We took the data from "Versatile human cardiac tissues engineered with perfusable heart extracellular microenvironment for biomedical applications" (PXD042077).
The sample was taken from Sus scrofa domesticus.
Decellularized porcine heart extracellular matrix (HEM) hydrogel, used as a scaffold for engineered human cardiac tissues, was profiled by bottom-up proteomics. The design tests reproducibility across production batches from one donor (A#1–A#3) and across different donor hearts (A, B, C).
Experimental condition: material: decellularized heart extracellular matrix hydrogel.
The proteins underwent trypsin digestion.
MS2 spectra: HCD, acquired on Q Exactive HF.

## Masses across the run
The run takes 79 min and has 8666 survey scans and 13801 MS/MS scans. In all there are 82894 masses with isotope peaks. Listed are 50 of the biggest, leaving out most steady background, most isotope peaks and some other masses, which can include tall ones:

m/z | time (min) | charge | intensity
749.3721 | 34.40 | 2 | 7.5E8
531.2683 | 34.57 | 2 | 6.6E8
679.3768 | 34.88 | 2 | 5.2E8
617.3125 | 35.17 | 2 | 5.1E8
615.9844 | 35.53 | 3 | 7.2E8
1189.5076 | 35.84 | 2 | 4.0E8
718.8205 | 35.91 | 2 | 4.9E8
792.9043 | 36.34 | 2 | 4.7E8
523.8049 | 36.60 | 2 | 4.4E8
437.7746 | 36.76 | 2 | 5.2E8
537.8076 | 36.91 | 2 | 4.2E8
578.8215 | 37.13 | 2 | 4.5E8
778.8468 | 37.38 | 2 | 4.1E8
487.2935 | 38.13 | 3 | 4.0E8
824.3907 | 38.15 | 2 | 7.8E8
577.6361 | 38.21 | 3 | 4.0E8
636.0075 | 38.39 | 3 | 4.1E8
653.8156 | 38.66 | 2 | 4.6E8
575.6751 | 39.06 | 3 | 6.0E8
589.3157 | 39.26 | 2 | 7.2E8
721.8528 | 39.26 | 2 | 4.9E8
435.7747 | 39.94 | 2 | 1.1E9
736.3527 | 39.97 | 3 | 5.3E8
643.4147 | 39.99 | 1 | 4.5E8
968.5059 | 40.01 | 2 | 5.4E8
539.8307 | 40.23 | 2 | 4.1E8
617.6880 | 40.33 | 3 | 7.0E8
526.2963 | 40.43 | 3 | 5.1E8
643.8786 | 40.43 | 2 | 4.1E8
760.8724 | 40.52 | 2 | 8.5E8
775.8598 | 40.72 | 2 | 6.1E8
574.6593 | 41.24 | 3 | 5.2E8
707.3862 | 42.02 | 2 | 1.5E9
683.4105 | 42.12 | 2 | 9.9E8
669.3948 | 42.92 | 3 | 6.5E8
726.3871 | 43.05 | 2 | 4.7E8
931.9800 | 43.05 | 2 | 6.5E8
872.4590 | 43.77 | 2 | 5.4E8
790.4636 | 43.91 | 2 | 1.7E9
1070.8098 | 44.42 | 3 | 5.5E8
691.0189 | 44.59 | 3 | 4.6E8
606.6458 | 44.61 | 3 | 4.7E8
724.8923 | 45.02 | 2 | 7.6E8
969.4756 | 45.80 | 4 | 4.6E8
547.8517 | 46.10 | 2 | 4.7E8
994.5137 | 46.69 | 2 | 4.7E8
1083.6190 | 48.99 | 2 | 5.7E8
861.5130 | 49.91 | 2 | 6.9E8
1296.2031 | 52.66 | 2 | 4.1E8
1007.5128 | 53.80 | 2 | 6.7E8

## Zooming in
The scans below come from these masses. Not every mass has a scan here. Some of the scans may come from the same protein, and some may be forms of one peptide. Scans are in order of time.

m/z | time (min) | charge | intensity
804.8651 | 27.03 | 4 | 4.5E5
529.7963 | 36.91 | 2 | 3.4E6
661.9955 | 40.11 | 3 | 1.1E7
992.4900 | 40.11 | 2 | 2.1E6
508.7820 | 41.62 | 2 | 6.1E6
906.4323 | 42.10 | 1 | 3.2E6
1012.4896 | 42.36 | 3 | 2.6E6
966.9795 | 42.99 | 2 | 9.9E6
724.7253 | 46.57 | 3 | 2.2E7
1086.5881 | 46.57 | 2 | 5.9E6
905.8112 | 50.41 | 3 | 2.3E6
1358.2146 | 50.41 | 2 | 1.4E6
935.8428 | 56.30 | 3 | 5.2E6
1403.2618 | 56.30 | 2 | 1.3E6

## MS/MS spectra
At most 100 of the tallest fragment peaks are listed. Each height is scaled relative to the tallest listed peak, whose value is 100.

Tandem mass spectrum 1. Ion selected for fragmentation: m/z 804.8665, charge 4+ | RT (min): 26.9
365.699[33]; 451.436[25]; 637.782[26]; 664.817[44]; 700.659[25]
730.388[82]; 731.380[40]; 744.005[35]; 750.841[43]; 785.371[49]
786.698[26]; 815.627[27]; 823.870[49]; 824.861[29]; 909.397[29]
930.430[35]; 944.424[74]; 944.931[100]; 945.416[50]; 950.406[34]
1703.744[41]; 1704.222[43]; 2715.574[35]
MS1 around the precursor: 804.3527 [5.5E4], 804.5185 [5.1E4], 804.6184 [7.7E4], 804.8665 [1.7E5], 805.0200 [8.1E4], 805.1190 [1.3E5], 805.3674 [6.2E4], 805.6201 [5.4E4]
What each peak is: no assignments
Putative peptide: unassigned

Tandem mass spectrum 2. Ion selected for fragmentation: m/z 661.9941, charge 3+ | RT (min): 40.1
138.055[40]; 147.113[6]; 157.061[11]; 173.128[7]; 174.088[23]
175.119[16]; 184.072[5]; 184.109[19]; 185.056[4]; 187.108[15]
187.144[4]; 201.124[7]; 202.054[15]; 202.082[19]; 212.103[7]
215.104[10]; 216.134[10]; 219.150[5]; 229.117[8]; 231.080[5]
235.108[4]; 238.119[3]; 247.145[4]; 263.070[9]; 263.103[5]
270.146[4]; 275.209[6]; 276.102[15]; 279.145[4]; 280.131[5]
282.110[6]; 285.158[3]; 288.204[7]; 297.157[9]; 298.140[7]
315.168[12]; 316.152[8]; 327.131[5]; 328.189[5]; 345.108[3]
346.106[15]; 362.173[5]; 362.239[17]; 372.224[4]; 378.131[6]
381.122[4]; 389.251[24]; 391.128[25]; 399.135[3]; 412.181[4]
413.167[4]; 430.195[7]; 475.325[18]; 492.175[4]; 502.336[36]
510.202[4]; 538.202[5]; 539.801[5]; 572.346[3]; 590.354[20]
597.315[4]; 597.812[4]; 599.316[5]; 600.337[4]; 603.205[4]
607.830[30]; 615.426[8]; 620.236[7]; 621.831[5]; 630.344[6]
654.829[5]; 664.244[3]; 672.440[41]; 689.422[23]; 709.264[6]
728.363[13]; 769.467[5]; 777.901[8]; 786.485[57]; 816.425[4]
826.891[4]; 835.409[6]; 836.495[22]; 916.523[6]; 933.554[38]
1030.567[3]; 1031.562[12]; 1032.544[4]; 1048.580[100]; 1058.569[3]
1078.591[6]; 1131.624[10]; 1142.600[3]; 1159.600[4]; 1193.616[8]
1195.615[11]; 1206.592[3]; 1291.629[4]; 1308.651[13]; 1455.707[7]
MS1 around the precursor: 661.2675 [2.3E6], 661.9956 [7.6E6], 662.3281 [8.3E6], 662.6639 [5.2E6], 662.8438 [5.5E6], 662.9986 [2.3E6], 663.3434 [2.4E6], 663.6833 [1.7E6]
What each peak is: 147.113 y_1 +K | 275.209 y_2 +K | 362.239 y_3 +S | 475.325 y_4 +I | 590.354 y_5 +D | 689.422 y_6 +V | 836.495 y_7 +F | 1078.591 y_9 +NQ | 539.801 y_9^2 | 1193.616 y_10 +D | 597.315 y_10^2 | 1308.651 y_11 +D | 654.829 y_11^2 | 1455.707 y_12 +F | 728.363 y_12^2 | 777.901 y_13^2 +V | 835.409 y_14^2 +D | 202.082 b_2 +NS | 315.168 b_3 +L | 430.195 b_4 +D | 572.346 y_5-18 | 1291.629 y_11-17 | 826.891 y_14-17^2 | 184.072 b_2-18 | 185.056 b_2-17 | 297.157 b_3-18 | 298.140 b_3-17 | 412.181 b_4-18 | 413.167 b_4-17 | 174.088 a_2 | 316.152 internal SLD | 328.189 internal LDV | 345.108 internal DDN | 362.173 internal DVF | 378.131 internal FDD | 492.175 internal FDDN | 597.812 y_10^2 isotope
Putative peptide: NSLDVFDDNQFVDISKK
Match confidence: 0.99
Alternatives: n/a
Source protein: Catenin alpha-3 isoform X2 (A0A480P2K9)

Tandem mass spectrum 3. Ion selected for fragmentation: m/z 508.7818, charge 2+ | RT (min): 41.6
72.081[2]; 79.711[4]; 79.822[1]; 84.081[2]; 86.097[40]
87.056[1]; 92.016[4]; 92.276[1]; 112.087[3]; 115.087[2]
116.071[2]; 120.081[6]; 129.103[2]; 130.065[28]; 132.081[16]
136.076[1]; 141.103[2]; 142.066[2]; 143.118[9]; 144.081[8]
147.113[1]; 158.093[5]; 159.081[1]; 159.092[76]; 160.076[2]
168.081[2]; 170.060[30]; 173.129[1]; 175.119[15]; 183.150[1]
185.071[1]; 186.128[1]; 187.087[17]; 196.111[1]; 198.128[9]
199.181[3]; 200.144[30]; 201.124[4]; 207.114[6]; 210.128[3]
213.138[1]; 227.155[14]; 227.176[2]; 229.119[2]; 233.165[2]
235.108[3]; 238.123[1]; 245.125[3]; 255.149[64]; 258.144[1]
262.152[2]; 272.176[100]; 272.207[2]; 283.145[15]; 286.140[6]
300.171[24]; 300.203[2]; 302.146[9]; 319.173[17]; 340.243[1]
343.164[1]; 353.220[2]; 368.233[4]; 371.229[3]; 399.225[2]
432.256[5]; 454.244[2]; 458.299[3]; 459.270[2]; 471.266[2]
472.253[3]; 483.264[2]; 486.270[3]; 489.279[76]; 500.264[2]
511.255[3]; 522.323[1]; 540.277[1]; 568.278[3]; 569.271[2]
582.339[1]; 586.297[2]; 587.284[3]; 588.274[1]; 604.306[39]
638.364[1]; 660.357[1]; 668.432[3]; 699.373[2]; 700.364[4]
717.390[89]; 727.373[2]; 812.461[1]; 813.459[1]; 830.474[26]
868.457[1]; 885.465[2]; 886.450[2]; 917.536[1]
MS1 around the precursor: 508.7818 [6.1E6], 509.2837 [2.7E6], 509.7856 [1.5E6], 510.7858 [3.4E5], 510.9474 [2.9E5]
What each peak is: 175.119 y_1 +R | 262.152 y_2 +S | 319.173 y_3 +G | 432.256 y_4 +I | 489.279 y_5 +G | 604.306 y_6 +D | 717.390 y_7 +L | 830.474 y_8 +L | 300.171 b_2 +WL | 158.093 y_1-17 | 245.125 y_2-17 | 302.146 y_3-17 | 471.266 y_5-18 | 472.253 y_5-17 | 586.297 y_6-18 | 587.284 y_6-17 | 699.373 y_7-18 | 700.364 y_7-17 | 812.461 y_8-18 | 272.176 a_2 | 500.264 precursor-17^2 | 199.181 internal LL-28 | 201.124 internal LD-28 | 227.176 internal LL | 229.119 internal LD | 258.144 internal IGS | 286.140 internal LDG | 343.164 internal DGIG | 399.225 internal LLDG | 86.097 imm(L/I) | 112.087 imm(R-17) | 159.092 imm(W)
Putative peptide: WLLDGIGSR
Match confidence: 0.99
Alternatives: n/a
Source protein: Palmdelphin (PALMD, Q2MJV9)

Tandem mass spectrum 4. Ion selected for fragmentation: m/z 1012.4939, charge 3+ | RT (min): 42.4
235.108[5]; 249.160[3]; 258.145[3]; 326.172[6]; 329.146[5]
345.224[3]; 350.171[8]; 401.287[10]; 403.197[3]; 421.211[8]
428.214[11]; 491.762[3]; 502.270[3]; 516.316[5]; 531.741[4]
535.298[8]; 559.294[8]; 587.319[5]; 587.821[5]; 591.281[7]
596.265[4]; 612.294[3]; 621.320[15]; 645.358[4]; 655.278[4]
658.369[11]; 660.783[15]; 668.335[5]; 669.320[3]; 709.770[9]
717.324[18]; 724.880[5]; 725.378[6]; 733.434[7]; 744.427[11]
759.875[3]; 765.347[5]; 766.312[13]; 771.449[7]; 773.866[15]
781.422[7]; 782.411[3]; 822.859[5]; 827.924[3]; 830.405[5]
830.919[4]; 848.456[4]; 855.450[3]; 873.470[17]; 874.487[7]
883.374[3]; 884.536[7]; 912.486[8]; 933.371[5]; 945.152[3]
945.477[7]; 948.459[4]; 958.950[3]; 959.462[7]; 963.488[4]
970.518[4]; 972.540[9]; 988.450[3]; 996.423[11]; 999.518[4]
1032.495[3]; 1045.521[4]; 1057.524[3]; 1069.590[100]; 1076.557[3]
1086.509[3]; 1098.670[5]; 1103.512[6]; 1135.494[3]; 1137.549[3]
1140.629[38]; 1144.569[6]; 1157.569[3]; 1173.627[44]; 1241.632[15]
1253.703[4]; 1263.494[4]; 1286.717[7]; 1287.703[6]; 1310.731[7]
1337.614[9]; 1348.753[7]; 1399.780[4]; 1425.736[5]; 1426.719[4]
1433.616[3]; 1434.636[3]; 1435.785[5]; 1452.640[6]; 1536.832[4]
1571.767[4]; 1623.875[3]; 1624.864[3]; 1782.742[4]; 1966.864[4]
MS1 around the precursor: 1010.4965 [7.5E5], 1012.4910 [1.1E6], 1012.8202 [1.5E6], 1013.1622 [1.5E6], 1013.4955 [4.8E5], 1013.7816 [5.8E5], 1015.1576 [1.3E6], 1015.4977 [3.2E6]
What each peak is: 401.287 y_3 +LLR | 516.316 y_4 +D | 645.358 y_5 +E | 744.427 y_6 +V | 873.470 y_7 +E | 972.540 y_8 +V | 1069.590 y_9 +P | 535.298 y_9^2 | 1140.629 y_10 +A | 1253.703 y_11 +L | 1310.731 y_12 +G | 350.171 b_3 +SVY | 421.211 b_4 +A | 1103.512 b_11 | 1337.614 b_13 +AY | 1452.640 b_14 +N[+0.9840] | 1782.742 b_18 | 1966.864 b_20 +LA | 855.450 y_7-18 | 403.197 b_4-18 | 502.270 b_5-18 | 1434.636 b_14-18 | 883.374 b_18-17^2 | 258.145 internal AVS | 326.172 internal PVE
Putative peptide: SVYAVSSNHSAAYN[+0.9840]GTDGLAPVEVEDLLR
Match confidence: 0.98
Alternatives: n/a
Source protein: Palmdelphin (PALMD, Q2MJV9)

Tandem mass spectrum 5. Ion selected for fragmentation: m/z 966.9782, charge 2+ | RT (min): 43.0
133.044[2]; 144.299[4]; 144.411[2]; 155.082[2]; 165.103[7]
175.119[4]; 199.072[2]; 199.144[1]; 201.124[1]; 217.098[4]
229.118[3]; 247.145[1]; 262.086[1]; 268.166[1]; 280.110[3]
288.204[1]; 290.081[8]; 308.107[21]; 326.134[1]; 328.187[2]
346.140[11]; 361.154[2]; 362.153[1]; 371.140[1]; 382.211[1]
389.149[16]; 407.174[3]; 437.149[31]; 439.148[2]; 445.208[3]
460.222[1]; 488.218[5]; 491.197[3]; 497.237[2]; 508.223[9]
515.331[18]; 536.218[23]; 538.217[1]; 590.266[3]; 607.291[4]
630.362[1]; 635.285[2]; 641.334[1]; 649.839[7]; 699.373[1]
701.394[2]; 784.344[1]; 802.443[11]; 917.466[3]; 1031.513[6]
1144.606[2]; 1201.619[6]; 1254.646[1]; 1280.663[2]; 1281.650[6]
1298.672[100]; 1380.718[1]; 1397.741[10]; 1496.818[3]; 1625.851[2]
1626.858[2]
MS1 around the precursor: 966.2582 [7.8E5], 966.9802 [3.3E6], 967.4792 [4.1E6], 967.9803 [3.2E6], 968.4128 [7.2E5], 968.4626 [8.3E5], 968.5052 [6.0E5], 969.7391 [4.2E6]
What each peak is: 175.119 y_1 +R | 288.204 y_2 +L | 515.331 y_4 +NL | 630.362 y_5 +D | 701.394 y_6 +A | 802.443 y_7 +T | 917.466 y_8 +D | 1031.513 y_9 +N | 1144.606 y_10 +L | 1201.619 y_11 +G | 1298.672 y_12 +P | 649.839 y_12^2 | 1397.741 y_13 +V | 699.373 y_13^2 | 1496.818 y_14 +V | 1625.851 y_15 +E | 308.107 b_2 +FC[+57.0215] | 437.149 b_3 +E | 536.218 b_4 +V | 635.285 b_5 +V | 1280.663 y_12-18 | 1281.650 y_12-17 | 1380.718 y_13-17 | 280.110 a_2 | 508.223 a_4 | 607.291 a_5 | 155.082 internal PG | 199.144 internal VV | 201.124 internal EV-28 | 229.118 internal EV | 262.086 internal C[+57.0215]E-28 | 268.166 internal PGL | 290.081 internal C[+57.0215]E | 328.187 internal EVV | 371.140 internal C[+57.0215]EV-18 | 382.211 internal PGLN | 389.149 internal C[+57.0215]EV | 488.218 internal C[+57.0215]EVV | 497.237 internal PGLND | 133.044 imm(C(cam)) | 1626.858 y_15 isotope
Putative peptide: FC[+57.0215]EVVPGLNDTADNLLR
Match confidence: 0.99
Alternatives: n/a
Source protein: Inositol-3-phosphate synthase 1 (ISYNA1, A0A0B8RVT0)

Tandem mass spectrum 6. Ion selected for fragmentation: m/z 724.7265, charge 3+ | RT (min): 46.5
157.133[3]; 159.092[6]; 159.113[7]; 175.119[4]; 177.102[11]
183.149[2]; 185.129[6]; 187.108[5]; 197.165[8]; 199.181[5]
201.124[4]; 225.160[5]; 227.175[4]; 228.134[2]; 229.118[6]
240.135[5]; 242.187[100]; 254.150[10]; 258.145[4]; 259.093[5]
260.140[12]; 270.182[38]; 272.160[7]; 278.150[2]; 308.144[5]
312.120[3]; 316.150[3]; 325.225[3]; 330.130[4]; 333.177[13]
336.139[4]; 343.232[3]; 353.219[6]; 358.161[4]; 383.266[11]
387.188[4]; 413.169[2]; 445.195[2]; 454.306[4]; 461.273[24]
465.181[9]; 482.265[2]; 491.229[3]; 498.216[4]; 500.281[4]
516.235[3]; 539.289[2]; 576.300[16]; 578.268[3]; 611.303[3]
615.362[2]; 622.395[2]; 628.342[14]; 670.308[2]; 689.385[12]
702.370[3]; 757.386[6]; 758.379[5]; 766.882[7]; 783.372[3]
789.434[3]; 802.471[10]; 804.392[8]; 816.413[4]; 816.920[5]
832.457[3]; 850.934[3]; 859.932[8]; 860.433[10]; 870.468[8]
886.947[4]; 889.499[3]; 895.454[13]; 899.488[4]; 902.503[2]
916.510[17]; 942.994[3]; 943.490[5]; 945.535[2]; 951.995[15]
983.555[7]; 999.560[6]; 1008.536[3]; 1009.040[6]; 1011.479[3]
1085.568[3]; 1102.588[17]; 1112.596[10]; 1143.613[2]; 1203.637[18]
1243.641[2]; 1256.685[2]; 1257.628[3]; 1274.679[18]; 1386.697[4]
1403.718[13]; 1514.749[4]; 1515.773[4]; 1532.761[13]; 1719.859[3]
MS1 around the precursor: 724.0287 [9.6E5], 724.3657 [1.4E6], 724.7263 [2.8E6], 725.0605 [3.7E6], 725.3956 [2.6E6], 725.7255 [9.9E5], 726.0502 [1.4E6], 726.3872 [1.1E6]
What each peak is: 333.177 y_3 +GEK | 461.273 y_4 +K | 576.300 y_5 +D | 689.385 y_6 +L | 802.471 y_7 +L | 916.510 y_8 +N | 1102.588 y_9 +W | 1203.637 y_10 +T | 1274.679 y_11 +A | 1403.718 y_12 +E | 702.370 y_12^2 | 1532.761 y_13 +E | 766.882 y_13^2 | 816.413 y_14^2 +V | 859.932 y_15^2 +S | 895.454 y_16^2 +A | 951.995 y_17^2 +L | 1008.536 y_18^2 +L | 270.182 b_2 +[+57.0215]-VL | 383.266 b_3 +L | 454.306 b_4 +A | 258.145 y_2-18 | 316.150 y_3-17 | 899.488 y_8-17 | 1085.568 y_9-17 | 1386.697 y_12-17 | 1514.749 y_13-18 | 850.934 y_15-18^2 | 886.947 y_16-17^2 | 942.994 y_17-18^2 | 943.490 y_17-17^2 | 622.395 b_6-18 | 242.187 a_2 | 157.133 internal LA-28 | 159.113 internal SV-28 | 185.129 internal LA | 187.108 internal SV | 199.181 internal LL-28 | 201.124 internal VE-28 | 227.175 internal LL | 228.134 internal NL | 229.118 internal VE | 254.150 internal LAS-18 | 259.093 internal EE | 272.160 internal LAS | 312.120 internal EEA-18 | 330.130 internal EEA | 358.161 internal VEE | 387.188 internal ASVE | 445.195 internal SVEE | 159.092 imm(W) | 816.920 y_14^2 isotope | 860.433 y_15^2 isotope | 1009.040 y_18^2 isotope
Putative peptide: [+57.0215]-VLLASVEEATWNLLDKGEK
Match confidence: 0.75
Alternatives: n/a
Source protein: Catenin alpha-3 isoform X2 (A0A480P2K9), if the peptide is right

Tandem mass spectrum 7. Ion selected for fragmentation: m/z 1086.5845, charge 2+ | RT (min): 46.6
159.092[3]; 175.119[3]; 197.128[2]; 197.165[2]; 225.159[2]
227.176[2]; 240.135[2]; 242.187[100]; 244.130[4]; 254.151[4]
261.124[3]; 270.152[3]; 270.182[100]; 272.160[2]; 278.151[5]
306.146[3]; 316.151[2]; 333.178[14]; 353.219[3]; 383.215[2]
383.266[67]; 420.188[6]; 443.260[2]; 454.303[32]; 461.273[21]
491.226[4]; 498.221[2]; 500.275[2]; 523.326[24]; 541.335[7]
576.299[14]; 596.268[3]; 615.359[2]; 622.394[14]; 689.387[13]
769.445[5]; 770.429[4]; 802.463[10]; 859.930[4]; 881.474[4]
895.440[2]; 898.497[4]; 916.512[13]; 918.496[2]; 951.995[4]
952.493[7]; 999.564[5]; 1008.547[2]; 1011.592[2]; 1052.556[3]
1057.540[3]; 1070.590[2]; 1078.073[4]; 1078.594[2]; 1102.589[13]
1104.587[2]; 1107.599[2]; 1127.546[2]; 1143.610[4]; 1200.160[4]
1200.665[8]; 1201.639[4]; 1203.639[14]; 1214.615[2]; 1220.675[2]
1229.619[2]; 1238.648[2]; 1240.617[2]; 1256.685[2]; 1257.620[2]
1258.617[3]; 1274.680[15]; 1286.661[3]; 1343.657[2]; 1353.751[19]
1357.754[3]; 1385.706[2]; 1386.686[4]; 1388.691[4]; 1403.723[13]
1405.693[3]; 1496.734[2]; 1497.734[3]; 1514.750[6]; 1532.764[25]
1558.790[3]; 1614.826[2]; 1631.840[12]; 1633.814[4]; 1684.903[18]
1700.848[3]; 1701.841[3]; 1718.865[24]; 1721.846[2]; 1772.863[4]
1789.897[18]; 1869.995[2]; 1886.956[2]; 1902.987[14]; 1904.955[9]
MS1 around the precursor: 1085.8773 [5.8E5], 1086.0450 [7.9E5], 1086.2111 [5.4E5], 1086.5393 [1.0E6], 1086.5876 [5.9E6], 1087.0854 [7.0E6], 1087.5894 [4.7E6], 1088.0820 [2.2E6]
What each peak is: 333.178 y_3 +GEK | 461.273 y_4 +K | 576.299 y_5 +D | 689.387 y_6 +L | 802.463 y_7 +L | 916.512 y_8 +N | 1102.589 y_9 +W | 1203.639 y_10 +T | 1274.680 y_11 +A | 1403.723 y_12 +E | 1532.764 y_13 +E | 1631.840 y_14 +V | 1718.865 y_15 +S | 859.930 y_15^2 | 1789.897 y_16 +A | 1902.987 y_17 +L | 951.995 y_17^2 | 1008.547 y_18^2 +L | 270.182 b_2 +[+57.0215]-VL | 383.266 b_3 +L | 454.303 b_4 +A | 541.335 b_5 +S | 769.445 b_7 +VE | 898.497 b_8 +E | 316.151 y_3-17 | 443.260 y_4-18 | 1385.706 y_12-18 | 1386.686 y_12-17 | 1514.750 y_13-18 | 1700.848 y_15-18 | 1701.841 y_15-17 | 1772.863 y_16-17 | 523.326 b_5-18 | 622.394 b_6-18 | 1052.556 b_10-18 | 1238.648 b_11-18 | 242.187 a_2 | 1078.073 precursor-17^2 | 227.176 internal LL | 244.130 internal DK | 254.151 internal LAS-18 | 272.160 internal LAS | 159.092 imm(W) | 952.493 y_17^2 isotope
Putative peptide: [+57.0215]-VLLASVEEATWNLLDKGEK
Match confidence: 0.80
Alternatives: n/a
Source protein: Catenin alpha-3 isoform X2 (A0A480P2K9), if the peptide is right

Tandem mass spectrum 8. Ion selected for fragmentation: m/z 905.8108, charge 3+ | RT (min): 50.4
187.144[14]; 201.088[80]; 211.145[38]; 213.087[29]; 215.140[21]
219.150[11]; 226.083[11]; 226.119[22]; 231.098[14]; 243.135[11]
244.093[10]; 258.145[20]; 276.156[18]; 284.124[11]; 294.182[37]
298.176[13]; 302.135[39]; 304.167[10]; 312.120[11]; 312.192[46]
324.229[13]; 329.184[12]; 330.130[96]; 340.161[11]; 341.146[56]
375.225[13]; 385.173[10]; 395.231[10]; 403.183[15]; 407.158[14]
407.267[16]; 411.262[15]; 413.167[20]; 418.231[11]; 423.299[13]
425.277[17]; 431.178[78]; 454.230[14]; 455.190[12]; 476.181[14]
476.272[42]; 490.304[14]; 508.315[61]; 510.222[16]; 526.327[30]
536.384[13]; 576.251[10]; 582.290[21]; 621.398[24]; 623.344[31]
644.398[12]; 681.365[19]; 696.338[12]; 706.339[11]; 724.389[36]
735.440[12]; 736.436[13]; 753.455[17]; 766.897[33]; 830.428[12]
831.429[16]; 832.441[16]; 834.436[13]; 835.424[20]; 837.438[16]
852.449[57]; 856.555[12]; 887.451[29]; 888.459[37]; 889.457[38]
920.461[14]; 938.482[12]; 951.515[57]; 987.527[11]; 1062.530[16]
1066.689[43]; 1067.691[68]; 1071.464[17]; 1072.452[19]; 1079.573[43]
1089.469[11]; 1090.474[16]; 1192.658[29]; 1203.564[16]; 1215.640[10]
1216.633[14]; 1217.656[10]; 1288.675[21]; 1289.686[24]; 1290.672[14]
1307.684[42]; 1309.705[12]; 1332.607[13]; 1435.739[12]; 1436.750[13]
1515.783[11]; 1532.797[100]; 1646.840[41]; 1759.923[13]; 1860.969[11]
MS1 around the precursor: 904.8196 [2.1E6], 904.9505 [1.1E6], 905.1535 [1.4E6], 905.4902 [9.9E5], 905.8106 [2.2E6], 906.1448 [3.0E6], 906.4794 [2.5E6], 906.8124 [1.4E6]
What each peak is: 276.156 y_2 +EK | 375.225 y_3 +V | 476.272 y_4 +T | 623.344 y_5 +F | 724.389 y_6 +T | 852.449 y_7 +Q | 951.515 y_8 +V | 1079.573 y_9 +Q | 1192.658 y_10 +L | 1307.684 y_11 +D | 1435.739 y_12 +Q | 1532.797 y_13 +P | 766.897 y_13^2 | 1646.840 y_14 +N | 1759.923 y_15 +I | 1860.969 y_16 +T | 987.527 y_17^2 +L | 201.088 b_2 +[+42.0106]-SA | 330.130 b_3 +E | 431.178 b_4 +T | 258.145 y_2-18 | 834.436 y_7-18 | 835.424 y_7-17 | 1289.686 y_11-18 | 1515.783 y_13-17 | 312.120 b_3-18 | 413.167 b_4-18 | 510.222 b_5-18 | 837.438 b_8-18 | 938.482 b_9-18 | 302.135 a_3 | 403.183 a_4 | 187.144 internal IT-28 | 211.145 internal PI | 213.087 internal ET-18 | 215.140 internal IT | 226.119 internal PQ | 231.098 internal ET | 244.093 internal QD | 294.182 internal TPI-18 | 312.192 internal TPI | 329.184 internal TIN | 340.161 internal NPQ | 341.146 internal PQD | 425.277 internal PITL | 454.230 internal PQDL | 455.190 internal NPQD | 526.327 internal PITLT | 582.290 internal PQDLQ | 1436.750 y_12 isotope
Putative peptide: [+42.0106]-SAETPITLTINPQDLQVQTFTVEK
Match confidence: 0.99
Alternatives: n/a
Source protein: Catenin alpha-3 isoform X2 (A0A480P2K9)

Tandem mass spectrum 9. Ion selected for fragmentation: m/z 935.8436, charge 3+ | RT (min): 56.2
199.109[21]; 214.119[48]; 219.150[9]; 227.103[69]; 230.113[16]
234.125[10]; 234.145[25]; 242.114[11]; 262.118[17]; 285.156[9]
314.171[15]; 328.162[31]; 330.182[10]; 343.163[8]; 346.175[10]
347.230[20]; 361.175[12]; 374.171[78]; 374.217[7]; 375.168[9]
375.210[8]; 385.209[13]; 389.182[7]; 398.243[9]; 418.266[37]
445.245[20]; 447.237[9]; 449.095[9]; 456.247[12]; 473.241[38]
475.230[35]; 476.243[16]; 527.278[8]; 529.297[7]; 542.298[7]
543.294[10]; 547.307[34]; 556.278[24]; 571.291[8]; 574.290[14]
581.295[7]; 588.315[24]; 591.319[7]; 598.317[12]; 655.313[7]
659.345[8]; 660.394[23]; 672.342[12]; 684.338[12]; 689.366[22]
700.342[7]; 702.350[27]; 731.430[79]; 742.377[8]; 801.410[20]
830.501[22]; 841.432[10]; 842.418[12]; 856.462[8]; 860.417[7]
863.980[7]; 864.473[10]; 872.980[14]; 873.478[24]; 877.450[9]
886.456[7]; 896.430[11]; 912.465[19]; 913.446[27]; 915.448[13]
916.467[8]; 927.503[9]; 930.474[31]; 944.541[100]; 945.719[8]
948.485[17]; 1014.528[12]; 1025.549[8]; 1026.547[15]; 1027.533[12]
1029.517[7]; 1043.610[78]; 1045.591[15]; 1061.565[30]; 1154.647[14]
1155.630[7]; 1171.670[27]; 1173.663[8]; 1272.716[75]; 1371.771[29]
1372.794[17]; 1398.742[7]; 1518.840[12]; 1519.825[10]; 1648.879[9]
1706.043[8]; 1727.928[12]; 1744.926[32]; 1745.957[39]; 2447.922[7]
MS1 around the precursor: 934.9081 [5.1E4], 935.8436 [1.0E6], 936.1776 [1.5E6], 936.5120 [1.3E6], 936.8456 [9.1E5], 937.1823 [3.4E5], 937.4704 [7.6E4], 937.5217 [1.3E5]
What each peak is: 234.145 y_2 +SK | 347.230 y_3 +L | 418.266 y_4 +A | 547.307 y_5 +E | 660.394 y_6 +L | 731.430 y_7 +A | 830.501 y_8 +V | 944.541 y_9 +N | 1043.610 y_10 +V | 1171.670 y_11 +Q | 1272.716 y_12 +T | 1371.771 y_13 +V | 1518.840 y_14 +F | 872.980 y_16^2 +PE | 214.119 b_2 +NV | 328.162 b_3 +N | 475.230 b_4 +F | 588.315 b_5 +L | 689.366 b_6 +T | 877.450 b_8 +ST | 948.485 b_9 +A | 1061.565 b_10 +I | 529.297 y_5-18 | 1154.647 y_11-17 | 1727.928 y_16-17 | 863.980 y_16-18^2 | 864.473 y_16-17^2 | 571.291 b_5-17 | 672.342 b_6-17 | 860.417 b_8-17 | 930.474 b_9-18 | 447.237 a_4 | 199.109 internal PE-28 | 227.103 internal PE | 230.113 internal TQ | 234.125 internal NF-28 | 262.118 internal NF | 285.156 internal NVA | 314.171 internal ALE | 374.171 internal PEF | 385.209 internal ALEA | 398.243 internal NVAL | 473.241 internal PEFV | 574.290 internal PEFVT | 702.350 internal PEFVTQ | 873.478 y_16^2 isotope
Putative peptide: NVNFLTSTAIPEFVTQVNVALEALSK
Match confidence: 0.99
Alternatives: n/a
Source protein: Catenin alpha-3 isoform X2 (A0A480P2K9)

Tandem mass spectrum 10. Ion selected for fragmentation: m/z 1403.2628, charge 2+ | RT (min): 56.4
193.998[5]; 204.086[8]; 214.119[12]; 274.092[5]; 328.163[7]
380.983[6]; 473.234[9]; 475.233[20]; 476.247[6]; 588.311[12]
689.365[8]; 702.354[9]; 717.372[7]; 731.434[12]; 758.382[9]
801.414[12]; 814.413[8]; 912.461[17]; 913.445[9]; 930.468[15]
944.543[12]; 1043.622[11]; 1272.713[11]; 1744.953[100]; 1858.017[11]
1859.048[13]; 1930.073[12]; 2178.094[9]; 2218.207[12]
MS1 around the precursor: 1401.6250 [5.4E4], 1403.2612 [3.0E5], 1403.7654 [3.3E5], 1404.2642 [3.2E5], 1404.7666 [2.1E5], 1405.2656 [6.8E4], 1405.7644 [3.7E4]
The same neutral mass as scan 9, in a different charge state and at about the same time. The peaks in common include scan 9's b_3, b_4, b_5, b_6, y_7, y_9, y_10 and y_12.
What each peak is: 731.434 y_7 | 944.543 y_9 +NV | 1043.622 y_10 +V | 1272.713 y_12 +TQ | 1744.953 y_16 | 2218.207 y_21 | 214.119 b_2 +NV | 328.163 b_3 +N | 475.233 b_4 +F | 588.311 b_5 +L | 689.365 b_6 +T | 758.382 b_7-18 | 930.468 b_9-18 | 702.354 internal PEFVTQ
Putative peptide: NVNFLTSTAIPEFVTQVNVALEALSK
Match confidence: 0.90
Alternatives: n/a
Source protein: Catenin alpha-3 isoform X2 (A0A480P2K9)

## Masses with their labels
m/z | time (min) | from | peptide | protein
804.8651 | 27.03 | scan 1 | not assigned | -
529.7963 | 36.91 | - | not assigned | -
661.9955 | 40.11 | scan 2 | NSLDVFDDNQFVDISKK | Catenin alpha-3 isoform X2 (A0A480P2K9)
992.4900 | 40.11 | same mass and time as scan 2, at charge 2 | NSLDVFDDNQFVDISKK | Catenin alpha-3 isoform X2 (A0A480P2K9)
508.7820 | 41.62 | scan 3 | WLLDGIGSR | PALMD
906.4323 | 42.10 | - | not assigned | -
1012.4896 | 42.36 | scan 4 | SVYAVSSNHSAAYN[+0.9840]GTDGLAPVEVEDLLR | PALMD
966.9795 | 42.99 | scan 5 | FC[+57.0215]EVVPGLNDTADNLLR | ISYNA1
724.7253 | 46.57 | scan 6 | [+57.0215]-VLLASVEEATWNLLDKGEK (uncertain) | Catenin alpha-3 isoform X2 (A0A480P2K9), if the peptide is right
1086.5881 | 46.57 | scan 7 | [+57.0215]-VLLASVEEATWNLLDKGEK (uncertain) | Catenin alpha-3 isoform X2 (A0A480P2K9), if the peptide is right
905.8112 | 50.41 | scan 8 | [+42.0106]-SAETPITLTINPQDLQVQTFTVEK | Catenin alpha-3 isoform X2 (A0A480P2K9)
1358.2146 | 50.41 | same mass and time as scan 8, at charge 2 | [+42.0106]-SAETPITLTINPQDLQVQTFTVEK | Catenin alpha-3 isoform X2 (A0A480P2K9)
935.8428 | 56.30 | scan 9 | NVNFLTSTAIPEFVTQVNVALEALSK | Catenin alpha-3 isoform X2 (A0A480P2K9)
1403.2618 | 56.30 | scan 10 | NVNFLTSTAIPEFVTQVNVALEALSK | Catenin alpha-3 isoform X2 (A0A480P2K9)

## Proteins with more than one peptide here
- Scans 2, 8, 9 and 10: 3 peptides of Catenin alpha-3 isoform X2 (A0A480P2K9). These scans cover residues 13-36 and 581-623 of its 906 residues. Scans 6 and 7 may belong here too.
- Scans 3 and 4: 2 peptides of Palmdelphin (PALMD, Q2MJV9). These scans cover residues 50-58 and 216-244 of its 551 residues.